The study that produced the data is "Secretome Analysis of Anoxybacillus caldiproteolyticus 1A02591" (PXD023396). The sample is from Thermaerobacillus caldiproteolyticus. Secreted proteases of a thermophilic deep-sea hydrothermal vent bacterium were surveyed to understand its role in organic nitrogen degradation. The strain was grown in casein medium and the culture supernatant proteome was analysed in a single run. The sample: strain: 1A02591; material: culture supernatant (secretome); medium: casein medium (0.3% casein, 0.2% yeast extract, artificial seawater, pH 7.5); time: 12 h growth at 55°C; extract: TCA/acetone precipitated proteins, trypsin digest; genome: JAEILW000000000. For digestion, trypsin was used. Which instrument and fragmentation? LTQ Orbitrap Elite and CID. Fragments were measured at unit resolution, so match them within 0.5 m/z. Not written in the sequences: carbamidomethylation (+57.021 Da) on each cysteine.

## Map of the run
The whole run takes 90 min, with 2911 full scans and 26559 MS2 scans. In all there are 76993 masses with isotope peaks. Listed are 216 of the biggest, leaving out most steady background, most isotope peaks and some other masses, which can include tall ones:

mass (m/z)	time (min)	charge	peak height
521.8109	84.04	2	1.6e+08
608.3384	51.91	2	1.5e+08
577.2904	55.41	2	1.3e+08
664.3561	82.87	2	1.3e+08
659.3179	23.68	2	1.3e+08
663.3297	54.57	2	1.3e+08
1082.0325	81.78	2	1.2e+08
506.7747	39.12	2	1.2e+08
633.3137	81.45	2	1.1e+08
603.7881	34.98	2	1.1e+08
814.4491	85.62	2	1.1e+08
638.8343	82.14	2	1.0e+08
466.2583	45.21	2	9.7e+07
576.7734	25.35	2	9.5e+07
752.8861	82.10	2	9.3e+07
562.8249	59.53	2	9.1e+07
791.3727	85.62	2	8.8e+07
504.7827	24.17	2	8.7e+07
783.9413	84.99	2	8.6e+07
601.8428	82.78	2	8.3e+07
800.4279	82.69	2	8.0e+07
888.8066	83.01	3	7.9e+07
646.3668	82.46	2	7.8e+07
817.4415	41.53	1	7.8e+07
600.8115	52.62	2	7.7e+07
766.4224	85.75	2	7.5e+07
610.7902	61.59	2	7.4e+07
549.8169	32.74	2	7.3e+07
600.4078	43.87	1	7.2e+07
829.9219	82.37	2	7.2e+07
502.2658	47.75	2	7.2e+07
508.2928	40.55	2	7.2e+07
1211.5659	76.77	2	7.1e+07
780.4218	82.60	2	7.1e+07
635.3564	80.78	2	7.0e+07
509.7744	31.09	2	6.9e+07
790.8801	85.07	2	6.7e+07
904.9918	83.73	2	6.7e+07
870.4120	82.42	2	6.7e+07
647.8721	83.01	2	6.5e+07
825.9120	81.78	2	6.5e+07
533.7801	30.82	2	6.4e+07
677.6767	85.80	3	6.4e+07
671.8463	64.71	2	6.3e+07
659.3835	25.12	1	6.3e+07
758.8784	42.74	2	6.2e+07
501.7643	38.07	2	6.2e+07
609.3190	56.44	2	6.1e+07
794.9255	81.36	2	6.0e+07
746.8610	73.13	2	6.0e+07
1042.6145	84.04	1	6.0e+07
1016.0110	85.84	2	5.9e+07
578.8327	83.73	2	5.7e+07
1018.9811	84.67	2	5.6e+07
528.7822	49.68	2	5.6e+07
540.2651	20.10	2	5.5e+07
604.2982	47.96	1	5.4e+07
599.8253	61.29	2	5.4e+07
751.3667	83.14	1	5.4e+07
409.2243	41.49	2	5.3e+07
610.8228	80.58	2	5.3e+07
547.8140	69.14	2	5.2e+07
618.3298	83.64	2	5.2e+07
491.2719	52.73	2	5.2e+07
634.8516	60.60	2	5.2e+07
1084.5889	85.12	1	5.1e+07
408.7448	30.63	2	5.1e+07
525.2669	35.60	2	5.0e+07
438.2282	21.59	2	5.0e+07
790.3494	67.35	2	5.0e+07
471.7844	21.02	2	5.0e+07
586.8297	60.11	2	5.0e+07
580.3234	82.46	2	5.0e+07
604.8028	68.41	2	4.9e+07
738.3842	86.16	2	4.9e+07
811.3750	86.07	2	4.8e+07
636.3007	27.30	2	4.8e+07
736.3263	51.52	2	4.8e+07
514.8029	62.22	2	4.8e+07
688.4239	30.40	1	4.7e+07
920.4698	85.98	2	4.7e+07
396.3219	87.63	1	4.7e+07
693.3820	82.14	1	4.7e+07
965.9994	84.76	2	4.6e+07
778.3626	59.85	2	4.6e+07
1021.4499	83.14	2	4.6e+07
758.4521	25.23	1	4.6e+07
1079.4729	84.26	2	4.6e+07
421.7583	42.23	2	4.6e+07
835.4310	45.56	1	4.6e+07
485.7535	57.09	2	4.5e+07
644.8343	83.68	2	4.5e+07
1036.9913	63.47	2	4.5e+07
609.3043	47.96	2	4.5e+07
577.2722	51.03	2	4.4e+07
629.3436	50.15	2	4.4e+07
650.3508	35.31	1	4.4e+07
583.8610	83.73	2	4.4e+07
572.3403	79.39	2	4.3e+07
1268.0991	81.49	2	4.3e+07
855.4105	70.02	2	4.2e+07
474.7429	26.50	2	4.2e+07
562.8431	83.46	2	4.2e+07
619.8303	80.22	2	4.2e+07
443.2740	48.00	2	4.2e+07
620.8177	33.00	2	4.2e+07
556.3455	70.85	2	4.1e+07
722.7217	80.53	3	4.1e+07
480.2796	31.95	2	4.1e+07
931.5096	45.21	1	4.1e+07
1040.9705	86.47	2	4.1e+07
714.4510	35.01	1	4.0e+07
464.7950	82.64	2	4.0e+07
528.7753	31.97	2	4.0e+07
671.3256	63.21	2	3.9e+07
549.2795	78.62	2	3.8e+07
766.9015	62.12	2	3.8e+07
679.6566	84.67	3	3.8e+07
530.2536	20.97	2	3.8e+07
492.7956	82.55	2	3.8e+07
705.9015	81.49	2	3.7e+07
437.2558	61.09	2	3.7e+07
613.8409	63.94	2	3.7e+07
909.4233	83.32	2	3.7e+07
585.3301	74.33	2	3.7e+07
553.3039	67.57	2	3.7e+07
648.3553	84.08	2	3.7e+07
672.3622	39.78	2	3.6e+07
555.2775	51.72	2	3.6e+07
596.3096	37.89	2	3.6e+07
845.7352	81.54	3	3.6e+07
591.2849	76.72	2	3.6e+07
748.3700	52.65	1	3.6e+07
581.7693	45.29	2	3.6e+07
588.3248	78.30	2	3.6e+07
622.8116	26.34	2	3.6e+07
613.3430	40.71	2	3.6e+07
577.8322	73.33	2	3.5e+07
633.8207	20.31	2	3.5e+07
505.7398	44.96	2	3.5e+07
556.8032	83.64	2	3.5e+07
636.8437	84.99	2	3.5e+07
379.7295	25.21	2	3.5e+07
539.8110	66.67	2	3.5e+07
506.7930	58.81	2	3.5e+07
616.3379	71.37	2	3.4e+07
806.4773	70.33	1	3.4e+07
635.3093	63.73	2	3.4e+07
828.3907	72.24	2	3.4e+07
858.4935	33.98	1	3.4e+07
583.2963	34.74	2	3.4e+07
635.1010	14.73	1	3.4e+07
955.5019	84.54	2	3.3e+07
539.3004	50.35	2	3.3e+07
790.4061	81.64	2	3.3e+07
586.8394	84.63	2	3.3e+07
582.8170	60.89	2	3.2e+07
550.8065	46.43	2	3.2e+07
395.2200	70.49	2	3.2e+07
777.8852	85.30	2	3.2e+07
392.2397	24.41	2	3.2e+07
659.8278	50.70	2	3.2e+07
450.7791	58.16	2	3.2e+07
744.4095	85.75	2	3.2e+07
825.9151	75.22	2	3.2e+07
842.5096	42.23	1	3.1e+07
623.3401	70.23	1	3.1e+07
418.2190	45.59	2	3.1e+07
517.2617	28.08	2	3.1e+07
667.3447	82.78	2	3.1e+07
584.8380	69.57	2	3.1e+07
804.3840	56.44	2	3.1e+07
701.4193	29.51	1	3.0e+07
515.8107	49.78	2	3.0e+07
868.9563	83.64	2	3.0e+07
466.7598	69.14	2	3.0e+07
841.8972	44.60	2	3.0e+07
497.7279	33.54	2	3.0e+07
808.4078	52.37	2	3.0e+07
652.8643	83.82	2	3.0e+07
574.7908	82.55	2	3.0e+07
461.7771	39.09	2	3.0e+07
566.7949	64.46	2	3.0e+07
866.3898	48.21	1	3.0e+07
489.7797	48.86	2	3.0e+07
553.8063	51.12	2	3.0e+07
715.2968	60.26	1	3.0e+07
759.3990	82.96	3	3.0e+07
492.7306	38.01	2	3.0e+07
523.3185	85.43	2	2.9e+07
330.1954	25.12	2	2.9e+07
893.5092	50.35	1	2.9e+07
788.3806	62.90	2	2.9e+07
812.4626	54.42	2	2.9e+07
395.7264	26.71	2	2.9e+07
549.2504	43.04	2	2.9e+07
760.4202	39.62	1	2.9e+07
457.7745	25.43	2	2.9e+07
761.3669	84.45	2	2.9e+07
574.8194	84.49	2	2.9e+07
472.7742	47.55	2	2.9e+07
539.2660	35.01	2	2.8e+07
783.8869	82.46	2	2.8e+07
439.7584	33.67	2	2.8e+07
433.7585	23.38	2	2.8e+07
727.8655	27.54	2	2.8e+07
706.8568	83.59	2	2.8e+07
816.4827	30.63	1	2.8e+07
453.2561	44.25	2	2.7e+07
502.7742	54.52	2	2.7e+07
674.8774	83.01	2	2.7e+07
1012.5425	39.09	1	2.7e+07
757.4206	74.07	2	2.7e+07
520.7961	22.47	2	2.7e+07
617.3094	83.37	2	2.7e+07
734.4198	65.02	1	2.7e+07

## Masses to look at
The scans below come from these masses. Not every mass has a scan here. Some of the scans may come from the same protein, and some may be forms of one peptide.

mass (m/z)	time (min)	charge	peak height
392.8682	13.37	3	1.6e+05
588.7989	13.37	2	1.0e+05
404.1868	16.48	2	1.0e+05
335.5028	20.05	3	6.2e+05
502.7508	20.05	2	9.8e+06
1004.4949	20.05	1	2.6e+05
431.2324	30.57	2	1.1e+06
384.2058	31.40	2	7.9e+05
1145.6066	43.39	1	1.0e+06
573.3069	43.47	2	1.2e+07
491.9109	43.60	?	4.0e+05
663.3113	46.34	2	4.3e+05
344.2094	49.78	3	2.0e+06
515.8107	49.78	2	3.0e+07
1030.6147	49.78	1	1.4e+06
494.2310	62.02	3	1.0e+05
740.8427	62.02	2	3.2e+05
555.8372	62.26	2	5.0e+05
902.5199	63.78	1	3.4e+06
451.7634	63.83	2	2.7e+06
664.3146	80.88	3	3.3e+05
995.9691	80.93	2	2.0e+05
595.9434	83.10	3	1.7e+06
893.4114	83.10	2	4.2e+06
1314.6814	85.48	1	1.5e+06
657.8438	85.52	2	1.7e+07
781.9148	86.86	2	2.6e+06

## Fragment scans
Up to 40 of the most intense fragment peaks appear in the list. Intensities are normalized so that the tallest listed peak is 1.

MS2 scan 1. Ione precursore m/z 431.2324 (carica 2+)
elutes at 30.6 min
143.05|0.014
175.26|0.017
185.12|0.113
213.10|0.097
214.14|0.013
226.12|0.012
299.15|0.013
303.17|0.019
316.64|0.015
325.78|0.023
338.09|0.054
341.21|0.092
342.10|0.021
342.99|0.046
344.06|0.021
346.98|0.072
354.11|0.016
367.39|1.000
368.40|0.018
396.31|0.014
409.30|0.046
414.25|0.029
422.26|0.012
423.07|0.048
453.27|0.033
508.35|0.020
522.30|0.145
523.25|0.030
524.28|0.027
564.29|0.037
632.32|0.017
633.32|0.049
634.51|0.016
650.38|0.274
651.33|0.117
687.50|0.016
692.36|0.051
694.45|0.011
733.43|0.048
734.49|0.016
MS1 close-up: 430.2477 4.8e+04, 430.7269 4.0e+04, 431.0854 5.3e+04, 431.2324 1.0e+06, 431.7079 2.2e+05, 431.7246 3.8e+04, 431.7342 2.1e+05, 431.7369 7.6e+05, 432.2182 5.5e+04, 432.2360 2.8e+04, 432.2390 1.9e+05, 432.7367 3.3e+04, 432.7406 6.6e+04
Possible peptides:
1) GAPQVAYR (99%)
Protein: Elongation factor G (fusA, A0A7V9ZAA2, Thermaerobacillus caldiproteolyticus)
Fragment assignments: 338.09 is y2, 409.30 is y3, 508.35 is y4, 733.43 is y6, 367.39 is y6^2+, 453.27 is b5, 524.28 is b6, 734.49 is y6 isotope

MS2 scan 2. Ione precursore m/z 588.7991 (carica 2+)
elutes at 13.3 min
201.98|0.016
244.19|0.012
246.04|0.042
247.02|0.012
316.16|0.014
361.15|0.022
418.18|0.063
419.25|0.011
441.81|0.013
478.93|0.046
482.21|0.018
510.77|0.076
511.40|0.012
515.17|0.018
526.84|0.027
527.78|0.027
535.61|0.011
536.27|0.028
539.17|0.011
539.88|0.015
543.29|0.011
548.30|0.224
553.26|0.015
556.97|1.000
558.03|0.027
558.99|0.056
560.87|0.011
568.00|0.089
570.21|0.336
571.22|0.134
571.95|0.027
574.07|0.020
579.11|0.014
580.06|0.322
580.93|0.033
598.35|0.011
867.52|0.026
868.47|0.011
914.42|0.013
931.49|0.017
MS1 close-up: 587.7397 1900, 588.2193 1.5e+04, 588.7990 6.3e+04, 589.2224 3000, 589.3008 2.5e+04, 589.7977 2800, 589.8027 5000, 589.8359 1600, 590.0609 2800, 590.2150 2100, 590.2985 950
Possible peptides:
1) RGRVEGM[+15.9949]EAR (90%)
Protein: Elongation factor G (fusA, A0A7V9ZAA2, Thermaerobacillus caldiproteolyticus)
Fragment assignments: 246.04 is y2, 510.77 is y9^2+, 580.06 is precursor-H2O^2+

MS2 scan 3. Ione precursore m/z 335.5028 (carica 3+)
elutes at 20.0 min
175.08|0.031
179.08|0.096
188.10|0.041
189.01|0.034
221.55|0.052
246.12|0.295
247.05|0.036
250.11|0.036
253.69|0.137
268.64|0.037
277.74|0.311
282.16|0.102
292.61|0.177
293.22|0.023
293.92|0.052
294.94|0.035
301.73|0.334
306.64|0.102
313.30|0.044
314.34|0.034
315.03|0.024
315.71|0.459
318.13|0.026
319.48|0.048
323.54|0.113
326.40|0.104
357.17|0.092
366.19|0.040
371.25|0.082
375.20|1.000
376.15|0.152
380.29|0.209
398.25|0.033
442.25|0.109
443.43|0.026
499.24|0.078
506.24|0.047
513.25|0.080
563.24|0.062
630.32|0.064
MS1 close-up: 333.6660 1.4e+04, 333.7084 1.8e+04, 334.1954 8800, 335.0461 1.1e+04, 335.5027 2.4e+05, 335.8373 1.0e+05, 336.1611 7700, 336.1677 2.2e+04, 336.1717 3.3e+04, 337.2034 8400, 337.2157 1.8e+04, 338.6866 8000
Possible peptides:
1) GRVEGMEAR (99%)
Protein: Elongation factor G (fusA, A0A7V9ZAA2, Thermaerobacillus caldiproteolyticus)
Fragment assignments: 175.08 is y1, 246.12 is y2, 375.20 is y3, 188.10 is y3^2+, 506.24 is y4, 253.69 is y4^2+, 563.24 is y5, 282.16 is y5^2+, 313.30 is b3, 442.25 is b4, 499.24 is b5, 250.11 is b5^2+, 630.32 is b6, 315.71 is b6^2+, 380.29 is b7^2+, 357.17 is y3-H2O, 306.64 is b6-H2O^2+, 371.25 is b7-H2O^2+, 376.15 is y3 isotope, 443.43 is b4 isotope

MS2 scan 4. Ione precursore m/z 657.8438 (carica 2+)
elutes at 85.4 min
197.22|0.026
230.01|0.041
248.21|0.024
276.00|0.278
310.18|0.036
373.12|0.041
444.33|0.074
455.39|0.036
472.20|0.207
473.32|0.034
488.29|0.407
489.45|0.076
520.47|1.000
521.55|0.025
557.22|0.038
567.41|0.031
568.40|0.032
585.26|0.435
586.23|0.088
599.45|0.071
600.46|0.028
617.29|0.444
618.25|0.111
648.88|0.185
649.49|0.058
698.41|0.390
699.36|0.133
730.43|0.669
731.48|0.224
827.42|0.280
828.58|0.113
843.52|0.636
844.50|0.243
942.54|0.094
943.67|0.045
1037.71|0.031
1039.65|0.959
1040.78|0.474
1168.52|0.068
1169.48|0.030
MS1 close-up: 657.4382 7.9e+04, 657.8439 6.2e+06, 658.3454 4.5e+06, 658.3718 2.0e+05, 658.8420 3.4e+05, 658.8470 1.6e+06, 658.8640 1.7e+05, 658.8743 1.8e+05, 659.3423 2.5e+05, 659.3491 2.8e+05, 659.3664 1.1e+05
Possible peptides:
1) CDPVLLEPIMK (99%)
Protein: Elongation factor G (fusA, A0A7V9ZAA2, Thermaerobacillus caldiproteolyticus)
Fragment assignments: 488.29 is y4, 617.29 is y5, 730.43 is y6, 843.52 is y7, 942.54 is y8, 1039.65 is y9, 520.47 is y9^2+, 276.00 is b2, 373.12 is b3, 472.20 is b4, 585.26 is b5, 698.41 is b6, 827.42 is b7, 1037.71 is b9, 1168.52 is b10, 599.45 is y5-H2O, 567.41 is b5-H2O, 248.21 is a2, 444.33 is a4, 557.22 is a5, 648.88 is precursor-H2O^2+, 473.32 is b4 isotope, 489.45 is y4 isotope, 586.23 is b5 isotope, 600.46 is y5-H2O isotope, 618.25 is y5 isotope, 699.36 is b6 isotope, 731.48 is y6 isotope, 828.58 is b7 isotope, 844.50 is y7 isotope, 943.67 is y8 isotope, 1040.78 is y9 isotope, 1169.48 is b10 isotope

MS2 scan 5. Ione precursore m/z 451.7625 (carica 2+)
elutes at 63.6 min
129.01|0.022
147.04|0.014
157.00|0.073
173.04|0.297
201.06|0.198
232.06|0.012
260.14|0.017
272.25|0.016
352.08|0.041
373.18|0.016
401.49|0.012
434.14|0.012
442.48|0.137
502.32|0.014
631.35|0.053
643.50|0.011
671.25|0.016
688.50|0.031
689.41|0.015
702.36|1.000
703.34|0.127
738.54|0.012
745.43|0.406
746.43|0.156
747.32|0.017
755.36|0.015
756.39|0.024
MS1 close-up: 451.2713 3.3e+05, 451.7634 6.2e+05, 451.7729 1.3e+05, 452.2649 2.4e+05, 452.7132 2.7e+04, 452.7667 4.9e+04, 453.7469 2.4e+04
Possible peptides:
1) SIAEEIIK (99%)
Protein: Elongation factor G (fusA, A0A7V9ZAA2, Thermaerobacillus caldiproteolyticus)
Fragment assignments: 147.04 is y1, 260.14 is y2, 631.35 is y5, 702.36 is y6, 352.08 is y6^2+, 201.06 is b2, 756.39 is b7, 129.01 is y1-H2O, 173.04 is a2, 442.48 is precursor-H2O^2+, 703.34 is y6 isotope

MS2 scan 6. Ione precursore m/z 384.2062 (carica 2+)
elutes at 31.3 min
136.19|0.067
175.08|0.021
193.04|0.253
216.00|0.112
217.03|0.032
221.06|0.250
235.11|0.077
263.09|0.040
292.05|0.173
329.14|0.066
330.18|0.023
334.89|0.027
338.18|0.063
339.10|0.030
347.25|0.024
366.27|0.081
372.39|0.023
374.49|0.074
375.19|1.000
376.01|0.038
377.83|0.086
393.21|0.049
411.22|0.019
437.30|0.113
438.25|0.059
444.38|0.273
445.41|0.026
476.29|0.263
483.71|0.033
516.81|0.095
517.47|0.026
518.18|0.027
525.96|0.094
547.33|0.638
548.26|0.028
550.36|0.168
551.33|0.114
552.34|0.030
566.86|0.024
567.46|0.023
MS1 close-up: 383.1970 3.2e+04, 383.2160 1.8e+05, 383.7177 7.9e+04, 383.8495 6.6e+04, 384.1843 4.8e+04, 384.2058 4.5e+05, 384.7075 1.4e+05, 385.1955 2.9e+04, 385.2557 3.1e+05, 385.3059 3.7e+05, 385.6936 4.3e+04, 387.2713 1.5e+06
Possible peptides:
1) GYATSLR (95%)
Protein: Elongation factor G (fusA, A0A7V9ZAA2, Thermaerobacillus caldiproteolyticus)
Fragment assignments: 175.08 is y1, 476.29 is y4, 547.33 is y5, 221.06 is b2, 292.05 is b3, 393.21 is b4, 193.04 is a2, 136.19 is imm. Y, 548.26 is y5 isotope

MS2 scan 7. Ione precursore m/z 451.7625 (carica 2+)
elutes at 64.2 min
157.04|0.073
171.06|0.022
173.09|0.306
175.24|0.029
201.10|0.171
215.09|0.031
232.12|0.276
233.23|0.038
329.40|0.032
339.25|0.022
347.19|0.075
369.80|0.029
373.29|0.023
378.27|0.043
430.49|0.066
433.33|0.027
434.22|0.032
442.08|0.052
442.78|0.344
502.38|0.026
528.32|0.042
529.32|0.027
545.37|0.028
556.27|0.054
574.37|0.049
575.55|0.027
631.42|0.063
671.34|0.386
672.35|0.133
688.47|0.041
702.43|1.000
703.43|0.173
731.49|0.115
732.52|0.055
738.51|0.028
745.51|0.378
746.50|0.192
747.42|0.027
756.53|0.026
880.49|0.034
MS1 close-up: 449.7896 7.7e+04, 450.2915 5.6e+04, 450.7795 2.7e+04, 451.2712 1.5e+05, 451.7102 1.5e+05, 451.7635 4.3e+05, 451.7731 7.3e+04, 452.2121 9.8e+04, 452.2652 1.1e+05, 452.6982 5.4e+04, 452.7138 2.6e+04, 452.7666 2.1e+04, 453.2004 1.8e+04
Same precursor as scan 5. The peaks in common include scan 5's b2, b7, y5 and y6.
Possible peptides:
1) SIAEEIIK (98%)
Protein: Elongation factor G (fusA, A0A7V9ZAA2, Thermaerobacillus caldiproteolyticus)
Fragment assignments: 373.29 is y3, 502.38 is y4, 631.42 is y5, 702.43 is y6, 201.10 is b2, 756.53 is b7, 738.51 is b7-H2O, 173.09 is a2, 442.78 is precursor-H2O^2+, 703.43 is y6 isotope

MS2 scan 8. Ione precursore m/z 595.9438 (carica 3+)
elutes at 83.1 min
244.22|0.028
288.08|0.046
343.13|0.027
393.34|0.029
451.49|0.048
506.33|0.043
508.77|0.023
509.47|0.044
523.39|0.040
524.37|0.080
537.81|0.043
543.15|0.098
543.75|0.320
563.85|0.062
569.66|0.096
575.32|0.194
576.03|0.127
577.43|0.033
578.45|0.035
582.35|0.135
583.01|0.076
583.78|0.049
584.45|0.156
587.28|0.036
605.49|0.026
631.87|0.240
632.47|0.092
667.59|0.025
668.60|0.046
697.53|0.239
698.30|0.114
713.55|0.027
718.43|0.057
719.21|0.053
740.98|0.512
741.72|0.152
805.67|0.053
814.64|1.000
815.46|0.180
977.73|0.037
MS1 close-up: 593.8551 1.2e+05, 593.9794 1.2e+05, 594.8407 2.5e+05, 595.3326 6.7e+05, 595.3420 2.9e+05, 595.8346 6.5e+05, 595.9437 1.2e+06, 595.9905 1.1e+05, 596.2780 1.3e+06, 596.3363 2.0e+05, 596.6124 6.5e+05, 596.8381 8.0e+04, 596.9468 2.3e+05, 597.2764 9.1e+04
Possible peptides:
1) GTFSMVFDHYEEVPK (99%)
Protein: Elongation factor G (fusA, A0A7V9ZAA2, Thermaerobacillus caldiproteolyticus)
Fragment assignments: 244.22 is y2, 343.13 is y3, 451.49 is y7^2+, 508.77 is y8^2+, 582.35 is y9^2+, 631.87 is y10^2+, 697.53 is y11^2+, 740.98 is y12^2+, 814.64 is y13^2+, 393.34 is b4, 524.37 is b5, 288.08 is b3-H2O, 506.33 is b5-H2O, 584.45 is b10-H2O^2+ or y5-NH3

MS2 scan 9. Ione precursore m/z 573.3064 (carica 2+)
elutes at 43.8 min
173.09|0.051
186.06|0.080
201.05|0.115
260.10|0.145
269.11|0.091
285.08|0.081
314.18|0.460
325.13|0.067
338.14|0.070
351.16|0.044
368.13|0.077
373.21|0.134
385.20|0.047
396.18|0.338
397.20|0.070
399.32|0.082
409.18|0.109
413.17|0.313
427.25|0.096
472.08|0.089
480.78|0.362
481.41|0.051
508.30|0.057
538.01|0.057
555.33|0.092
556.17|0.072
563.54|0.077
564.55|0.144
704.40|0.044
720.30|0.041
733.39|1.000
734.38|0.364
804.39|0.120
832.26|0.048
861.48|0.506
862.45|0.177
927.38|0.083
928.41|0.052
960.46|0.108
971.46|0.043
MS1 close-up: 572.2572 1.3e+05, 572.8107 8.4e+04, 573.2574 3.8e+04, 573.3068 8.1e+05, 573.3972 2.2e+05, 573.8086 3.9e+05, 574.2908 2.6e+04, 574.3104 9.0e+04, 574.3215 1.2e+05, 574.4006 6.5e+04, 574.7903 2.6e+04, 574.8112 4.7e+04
Against scan 1, the neutral mass is about 284.15 Da heavier. The peaks in common include that scan's y2, y3, y4 and y6.
Possible peptides:
1) ANVGAPQVAYR (99%)
Protein: Elongation factor G (fusA, A0A7V9ZAA2, Thermaerobacillus caldiproteolyticus)
Fragment assignments: 338.14 is y2, 409.18 is y3, 508.30 is y4, 733.39 is y6, 804.39 is y7, 861.48 is y8, 960.46 is y9, 480.78 is y9^2+, 538.01 is y10^2+, 186.06 is b2, 285.08 is b3, 413.17 is b5, 971.46 is b10, 325.13 is b4-NH3, 396.18 is b5-NH3, 720.30 is b8-NH3, 314.18 is a4, 385.20 is a5, 564.55 is precursor-H2O^2+, 397.20 is b5-NH3 isotope, 734.38 is y6 isotope, 862.45 is y8 isotope

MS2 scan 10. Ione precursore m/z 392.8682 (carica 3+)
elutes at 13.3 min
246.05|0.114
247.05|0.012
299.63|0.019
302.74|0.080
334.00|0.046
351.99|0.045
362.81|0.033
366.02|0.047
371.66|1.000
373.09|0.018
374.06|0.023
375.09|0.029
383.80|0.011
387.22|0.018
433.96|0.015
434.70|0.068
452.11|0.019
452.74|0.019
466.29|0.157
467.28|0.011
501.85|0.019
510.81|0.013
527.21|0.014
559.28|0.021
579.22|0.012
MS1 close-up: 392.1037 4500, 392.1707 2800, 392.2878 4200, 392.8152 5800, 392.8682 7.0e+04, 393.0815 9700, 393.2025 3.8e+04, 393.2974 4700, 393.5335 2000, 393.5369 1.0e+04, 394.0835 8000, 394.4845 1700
Compared with scan 3, the neutral mass is about 172.10 Da heavier. The peaks in common include scan 3's y2 and y3. Shifted by that mass, divided by the ion's charge: that scan's b7^2+ to 466.29 (b8^2+ here).
Possible peptides:
1) RGRVEGM[+15.9949]EAR (99%)
Protein: Elongation factor G (fusA, A0A7V9ZAA2, Thermaerobacillus caldiproteolyticus)
Fragment assignments: 246.05 is y2, 375.09 is y3, 466.29 is b8^2+

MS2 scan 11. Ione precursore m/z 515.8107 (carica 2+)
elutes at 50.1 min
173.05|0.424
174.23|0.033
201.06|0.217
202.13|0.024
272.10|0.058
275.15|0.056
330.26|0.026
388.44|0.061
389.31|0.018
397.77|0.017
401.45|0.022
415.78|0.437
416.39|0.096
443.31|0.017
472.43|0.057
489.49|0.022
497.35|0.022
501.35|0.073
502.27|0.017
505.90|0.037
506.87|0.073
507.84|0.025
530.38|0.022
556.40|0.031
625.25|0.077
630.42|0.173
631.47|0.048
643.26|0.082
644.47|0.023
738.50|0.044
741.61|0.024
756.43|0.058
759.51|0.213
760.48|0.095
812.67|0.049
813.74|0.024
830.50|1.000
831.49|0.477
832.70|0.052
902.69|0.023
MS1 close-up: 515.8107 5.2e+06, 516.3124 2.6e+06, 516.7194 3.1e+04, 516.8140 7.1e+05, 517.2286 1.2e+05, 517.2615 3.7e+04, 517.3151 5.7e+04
Against scan 5, this peptide measures about 128.10 Da heavier. Recurring here: that scan's b2 and b7. Shifted by that mass, divided by the ion's charge: that scan's y1 to 275.15 (y2 here), y5 to 759.51 (y6 here), y6 to 830.50 (y7 here), y6^2+ to 415.78 (y7^2+ here).
Possible peptides:
1) SIAEEIIKK (99%)
Protein: Elongation factor G (fusA, A0A7V9ZAA2, Thermaerobacillus caldiproteolyticus)
Fragment assignments: 275.15 is y2, 501.35 is y4, 630.42 is y5, 759.51 is y6, 830.50 is y7, 415.78 is y7^2+, 472.43 is y8^2+, 201.06 is b2, 272.10 is b3, 530.38 is b5, 643.26 is b6, 756.43 is b7, 625.25 is b6-H2O, 738.50 is b7-H2O, 173.05 is a2, 506.87 is precursor-H2O^2+, 631.47 is y5 isotope, 760.48 is y6 isotope, 831.49 is y7 isotope

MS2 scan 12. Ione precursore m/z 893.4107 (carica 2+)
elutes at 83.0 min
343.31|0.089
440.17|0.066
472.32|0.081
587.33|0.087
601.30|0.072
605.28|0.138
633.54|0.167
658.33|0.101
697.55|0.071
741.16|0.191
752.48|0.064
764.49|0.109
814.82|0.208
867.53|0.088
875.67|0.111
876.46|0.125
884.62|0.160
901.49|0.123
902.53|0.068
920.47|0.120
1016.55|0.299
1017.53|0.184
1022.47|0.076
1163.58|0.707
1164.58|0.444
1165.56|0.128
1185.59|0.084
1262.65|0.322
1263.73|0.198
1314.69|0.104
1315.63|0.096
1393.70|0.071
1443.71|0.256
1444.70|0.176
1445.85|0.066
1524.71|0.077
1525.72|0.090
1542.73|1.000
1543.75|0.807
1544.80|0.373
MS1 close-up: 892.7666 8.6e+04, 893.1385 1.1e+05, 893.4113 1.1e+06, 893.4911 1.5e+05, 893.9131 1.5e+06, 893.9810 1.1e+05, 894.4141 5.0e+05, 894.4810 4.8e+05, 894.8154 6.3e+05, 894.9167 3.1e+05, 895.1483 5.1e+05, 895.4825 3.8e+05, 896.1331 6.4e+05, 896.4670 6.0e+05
Same neutral mass as scan 8, at another charge and at about the same time. The peaks in common include that scan's y3, y11^2+ and y12^2+.
Possible peptides:
1) GTFSMVFDHYEEVPK (99%)
Protein: Elongation factor G (fusA, A0A7V9ZAA2, Thermaerobacillus caldiproteolyticus)
Fragment assignments: 343.31 is y3, 472.32 is y4, 601.30 is y5, 764.49 is y6, 901.49 is y7, 1016.55 is y8, 1163.58 is y9, 1262.65 is y10, 1393.70 is y11, 697.55 is y11^2+, 741.16 is y12^2+, 1022.47 is b9, 1185.59 is b10, 1314.69 is b11, 1443.71 is b12, 1542.73 is b13, 605.28 is b6-H2O, 752.48 is b7-H2O, 867.53 is b8-H2O, 1524.71 is b13-H2O, 1525.72 is b13-NH3, 884.62 is precursor-H2O^2+, 902.53 is y7 isotope, 1017.53 is y8 isotope, 1164.58 is y9 isotope, 1263.73 is y10 isotope, 1315.63 is b11 isotope, 1444.70 is b12 isotope, 1543.75 is b13 isotope

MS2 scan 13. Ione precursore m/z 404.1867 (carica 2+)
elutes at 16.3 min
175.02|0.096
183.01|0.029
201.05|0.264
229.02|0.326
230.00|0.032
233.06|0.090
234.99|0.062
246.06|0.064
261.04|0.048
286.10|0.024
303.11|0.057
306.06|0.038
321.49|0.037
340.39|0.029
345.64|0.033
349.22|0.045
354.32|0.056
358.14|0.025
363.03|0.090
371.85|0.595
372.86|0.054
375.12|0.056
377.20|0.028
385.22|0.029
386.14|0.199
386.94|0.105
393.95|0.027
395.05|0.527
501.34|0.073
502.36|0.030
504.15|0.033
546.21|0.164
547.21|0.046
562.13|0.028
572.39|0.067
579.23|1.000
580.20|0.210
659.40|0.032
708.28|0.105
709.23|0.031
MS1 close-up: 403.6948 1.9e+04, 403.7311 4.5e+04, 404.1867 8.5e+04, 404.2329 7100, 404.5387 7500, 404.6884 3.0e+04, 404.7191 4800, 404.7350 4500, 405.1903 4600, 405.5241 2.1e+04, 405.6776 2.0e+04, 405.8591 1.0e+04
Relative to scan 3, the neutral mass is about 197.13 Da lighter. Shared peaks include scan 3's y1, y2 and y3.
Possible peptides:
1) VEGM[+15.9949]EAR (99%)
Protein: Elongation factor G (fusA, A0A7V9ZAA2, Thermaerobacillus caldiproteolyticus)
Fragment assignments: 175.02 is y1, 246.06 is y2, 375.12 is y3, 579.23 is y5, 708.28 is y6, 229.02 is b2, 286.10 is b3, 358.14 is y3-NH3, 504.15 is y4-H2O, 201.05 is a2, 395.05 is precursor-H2O^2+, 580.20 is y5 isotope, 709.23 is y6 isotope

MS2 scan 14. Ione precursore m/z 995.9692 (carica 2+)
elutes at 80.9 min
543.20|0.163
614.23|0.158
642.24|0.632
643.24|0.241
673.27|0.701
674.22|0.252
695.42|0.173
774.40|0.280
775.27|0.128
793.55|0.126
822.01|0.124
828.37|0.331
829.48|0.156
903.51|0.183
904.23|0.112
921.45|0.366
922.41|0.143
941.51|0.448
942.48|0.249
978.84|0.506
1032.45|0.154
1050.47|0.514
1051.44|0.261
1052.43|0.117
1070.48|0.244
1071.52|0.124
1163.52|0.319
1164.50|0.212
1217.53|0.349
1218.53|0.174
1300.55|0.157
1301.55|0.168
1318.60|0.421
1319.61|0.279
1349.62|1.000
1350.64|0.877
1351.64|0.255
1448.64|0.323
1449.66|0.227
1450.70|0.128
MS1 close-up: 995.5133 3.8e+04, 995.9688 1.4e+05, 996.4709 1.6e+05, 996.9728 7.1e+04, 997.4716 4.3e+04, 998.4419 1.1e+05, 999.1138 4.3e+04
Possible peptides:
1) GQYGHVWIEFTPNEEGK (99%)
Protein: Elongation factor G (fusA, A0A7V9ZAA2, Thermaerobacillus caldiproteolyticus)
Fragment assignments: 673.27 is y6, 774.40 is y7, 921.45 is y8, 1050.47 is y9, 1163.52 is y10, 1349.62 is y11, 1448.64 is y12, 793.55 is y13^2+, 822.01 is y14^2+, 903.51 is y15^2+, 543.20 is b5, 642.24 is b6, 828.37 is b7, 941.51 is b8, 1070.48 is b9, 1217.53 is b10, 1318.60 is b11, 1032.45 is y9-H2O, 1300.55 is b11-H2O, 1301.55 is b11-NH3, 614.23 is a6, 643.24 is b6 isotope, 674.22 is y6 isotope, 775.27 is y7 isotope, 829.48 is b7 isotope, 922.41 is y8 isotope, 942.48 is b8 isotope, 1051.44 is y9 isotope, 1071.52 is b9 isotope, 1164.50 is y10 isotope, 1218.53 is b10 isotope, 1319.61 is b11 isotope, 1350.64 is y11 isotope, 1449.66 is y12 isotope

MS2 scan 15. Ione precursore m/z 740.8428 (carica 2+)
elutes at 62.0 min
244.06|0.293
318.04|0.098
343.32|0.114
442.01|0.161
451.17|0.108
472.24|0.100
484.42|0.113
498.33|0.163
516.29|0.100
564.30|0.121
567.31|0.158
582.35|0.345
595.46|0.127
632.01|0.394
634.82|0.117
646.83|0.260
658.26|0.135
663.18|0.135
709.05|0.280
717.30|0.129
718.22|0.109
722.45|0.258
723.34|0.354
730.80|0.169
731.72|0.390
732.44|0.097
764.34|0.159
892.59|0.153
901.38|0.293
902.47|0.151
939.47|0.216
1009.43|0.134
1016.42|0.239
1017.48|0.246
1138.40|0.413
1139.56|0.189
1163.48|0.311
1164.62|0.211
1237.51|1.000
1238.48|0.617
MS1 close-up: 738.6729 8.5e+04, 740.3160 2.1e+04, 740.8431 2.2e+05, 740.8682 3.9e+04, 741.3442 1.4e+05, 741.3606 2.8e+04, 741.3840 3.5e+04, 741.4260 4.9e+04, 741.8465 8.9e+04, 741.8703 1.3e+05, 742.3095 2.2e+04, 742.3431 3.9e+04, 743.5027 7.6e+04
Relative to scan 12, this peptide measures about 305.14 Da lighter. Recurring here: that scan's y3, y4, y6, y7, y8 and y9. Shifted by that mass: scan 12's b9 to 717.30 (b6 here), b11 to 1009.43 (b8 here), b12 to 1138.40 (b9 here), b13 to 1237.51 (b10 here).
Possible peptides:
1) SMVFDHYEEVPK (99%)
Protein: Elongation factor G (fusA, A0A7V9ZAA2, Thermaerobacillus caldiproteolyticus)
Fragment assignments: 244.06 is y2, 343.32 is y3, 472.24 is y4, 764.34 is y6, 901.38 is y7, 451.17 is y7^2+, 1016.42 is y8, 1163.48 is y9, 582.35 is y9^2+, 632.01 is y10^2+, 318.04 is b3, 717.30 is b6, 1009.43 is b8, 1138.40 is b9, 1237.51 is b10, 731.72 is precursor-H2O^2+, 902.47 is y7 isotope, 1139.56 is b9 isotope, 1164.62 is y9 isotope, 1238.48 is b10 isotope

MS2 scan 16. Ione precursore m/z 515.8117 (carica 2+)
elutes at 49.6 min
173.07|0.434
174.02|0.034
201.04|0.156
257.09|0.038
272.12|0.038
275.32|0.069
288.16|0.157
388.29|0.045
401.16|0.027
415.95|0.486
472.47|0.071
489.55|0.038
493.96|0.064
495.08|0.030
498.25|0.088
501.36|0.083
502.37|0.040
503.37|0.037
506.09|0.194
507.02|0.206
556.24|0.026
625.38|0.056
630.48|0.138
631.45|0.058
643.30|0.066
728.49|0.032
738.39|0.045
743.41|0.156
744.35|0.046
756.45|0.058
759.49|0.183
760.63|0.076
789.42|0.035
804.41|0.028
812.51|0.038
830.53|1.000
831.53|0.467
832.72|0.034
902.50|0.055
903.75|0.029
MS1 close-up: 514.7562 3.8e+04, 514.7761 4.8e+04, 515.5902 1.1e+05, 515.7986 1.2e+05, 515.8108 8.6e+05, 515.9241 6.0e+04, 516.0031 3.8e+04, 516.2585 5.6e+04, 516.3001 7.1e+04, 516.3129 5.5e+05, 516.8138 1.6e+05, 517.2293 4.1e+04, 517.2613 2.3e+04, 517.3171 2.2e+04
Same precursor as scan 11. Recurring here: scan 11's b7, y2, y4, y5, y6, y7, y7^2+ and y8^2+.
Possible peptides:
1) SIAEEIIKK (99%)
Protein: Elongation factor G (fusA, A0A7V9ZAA2, Thermaerobacillus caldiproteolyticus)
Fragment assignments: 275.32 is y2, 388.29 is y3, 501.36 is y4, 630.48 is y5, 759.49 is y6, 830.53 is y7, 415.95 is y7^2+, 472.47 is y8^2+, 201.04 is b2, 272.12 is b3, 401.16 is b4, 643.30 is b6, 756.45 is b7, 812.51 is y7-H2O, 625.38 is b6-H2O, 738.39 is b7-H2O, 173.07 is a2, 728.49 is a7, 507.02 is precursor-H2O^2+, 631.45 is y5 isotope, 760.63 is y6 isotope, 831.53 is y7 isotope

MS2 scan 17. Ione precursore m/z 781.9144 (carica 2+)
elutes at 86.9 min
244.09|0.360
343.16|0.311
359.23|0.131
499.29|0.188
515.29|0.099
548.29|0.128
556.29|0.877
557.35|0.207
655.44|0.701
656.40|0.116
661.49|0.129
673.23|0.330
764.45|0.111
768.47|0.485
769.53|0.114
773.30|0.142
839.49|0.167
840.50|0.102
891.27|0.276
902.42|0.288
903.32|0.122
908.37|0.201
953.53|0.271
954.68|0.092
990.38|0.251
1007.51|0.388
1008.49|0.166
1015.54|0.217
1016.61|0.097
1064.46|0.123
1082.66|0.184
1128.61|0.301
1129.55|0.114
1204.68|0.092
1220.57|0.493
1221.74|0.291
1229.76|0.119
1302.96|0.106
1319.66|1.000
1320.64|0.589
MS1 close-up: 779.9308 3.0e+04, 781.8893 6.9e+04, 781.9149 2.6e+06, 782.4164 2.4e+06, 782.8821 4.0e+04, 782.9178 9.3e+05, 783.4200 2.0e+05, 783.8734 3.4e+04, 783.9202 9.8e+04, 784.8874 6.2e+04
Possible peptides:
1) GFEFENAIVGGVVPK (99%)
Protein: Elongation factor G (fusA, A0A7V9ZAA2, Thermaerobacillus caldiproteolyticus)
Fragment assignments: 244.09 is y2, 343.16 is y3, 499.29 is y5, 556.29 is y6, 655.44 is y7, 768.47 is y8, 839.49 is y9, 953.53 is y10, 1082.66 is y11, 1229.76 is y12, 908.37 is b8, 1007.51 is b9, 1064.46 is b10, 1220.57 is b12, 1319.66 is b13, 891.27 is b8-NH3, 990.38 is b9-NH3, 557.35 is y6 isotope, 656.40 is y7 isotope, 769.53 is y8 isotope, 840.50 is y9 isotope, 954.68 is y10 isotope, 1008.49 is b9 isotope, 1221.74 is b12 isotope, 1320.64 is b13 isotope

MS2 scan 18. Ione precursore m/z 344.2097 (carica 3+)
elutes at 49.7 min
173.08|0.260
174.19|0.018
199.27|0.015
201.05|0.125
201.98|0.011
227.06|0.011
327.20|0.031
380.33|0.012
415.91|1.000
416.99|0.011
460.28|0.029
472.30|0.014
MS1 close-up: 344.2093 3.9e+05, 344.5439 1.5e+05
Possible peptides:
1) SIAEEIIKK (90%)
Protein: Elongation factor G (fusA, A0A7V9ZAA2, Thermaerobacillus caldiproteolyticus)
Fragment assignments: 415.91 is y7^2+, 173.08 is a2, 201.05 is b2 or b4^2+

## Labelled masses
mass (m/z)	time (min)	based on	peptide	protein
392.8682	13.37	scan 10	RGRVEGM[+15.9949]EAR	fusA
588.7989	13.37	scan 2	RGRVEGM[+15.9949]EAR	fusA
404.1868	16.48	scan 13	VEGM[+15.9949]EAR	fusA
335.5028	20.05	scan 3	GRVEGMEAR	fusA
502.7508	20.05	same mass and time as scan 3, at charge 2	GRVEGMEAR	fusA
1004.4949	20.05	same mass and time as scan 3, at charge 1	GRVEGMEAR	fusA
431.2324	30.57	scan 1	GAPQVAYR	fusA
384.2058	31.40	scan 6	GYATSLR	fusA
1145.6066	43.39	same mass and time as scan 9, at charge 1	ANVGAPQVAYR	fusA
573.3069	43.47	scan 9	ANVGAPQVAYR	fusA
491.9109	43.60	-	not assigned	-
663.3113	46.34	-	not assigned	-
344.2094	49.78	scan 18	SIAEEIIKK	fusA
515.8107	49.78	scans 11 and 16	SIAEEIIKK	fusA
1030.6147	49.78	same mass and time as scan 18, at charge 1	SIAEEIIKK	fusA
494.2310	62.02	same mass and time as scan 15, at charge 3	SMVFDHYEEVPK	fusA
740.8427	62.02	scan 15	SMVFDHYEEVPK	fusA
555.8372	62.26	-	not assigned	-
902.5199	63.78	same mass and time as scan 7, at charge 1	SIAEEIIK	fusA
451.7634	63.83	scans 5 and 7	SIAEEIIK	fusA
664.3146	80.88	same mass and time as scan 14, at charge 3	GQYGHVWIEFTPNEEGK	fusA
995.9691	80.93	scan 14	GQYGHVWIEFTPNEEGK	fusA
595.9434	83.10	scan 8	GTFSMVFDHYEEVPK	fusA
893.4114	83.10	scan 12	GTFSMVFDHYEEVPK	fusA
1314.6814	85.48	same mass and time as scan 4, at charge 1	CDPVLLEPIMK	fusA
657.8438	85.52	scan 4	CDPVLLEPIMK	fusA
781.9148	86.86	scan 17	GFEFENAIVGGVVPK	fusA

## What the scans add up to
- Scans 1, 2, 3, 4, 5, 6, 7, 8, 9, 10, 11, 12, 13, 14, 15, 16, 17 and 18: 13 peptides of Elongation factor G (fusA, A0A7V9ZAA2, Thermaerobacillus caldiproteolyticus). These scans cover residues 472-482, 503-534, 595-605, 626-635, 652-658 and 665-688 of its 692 residues.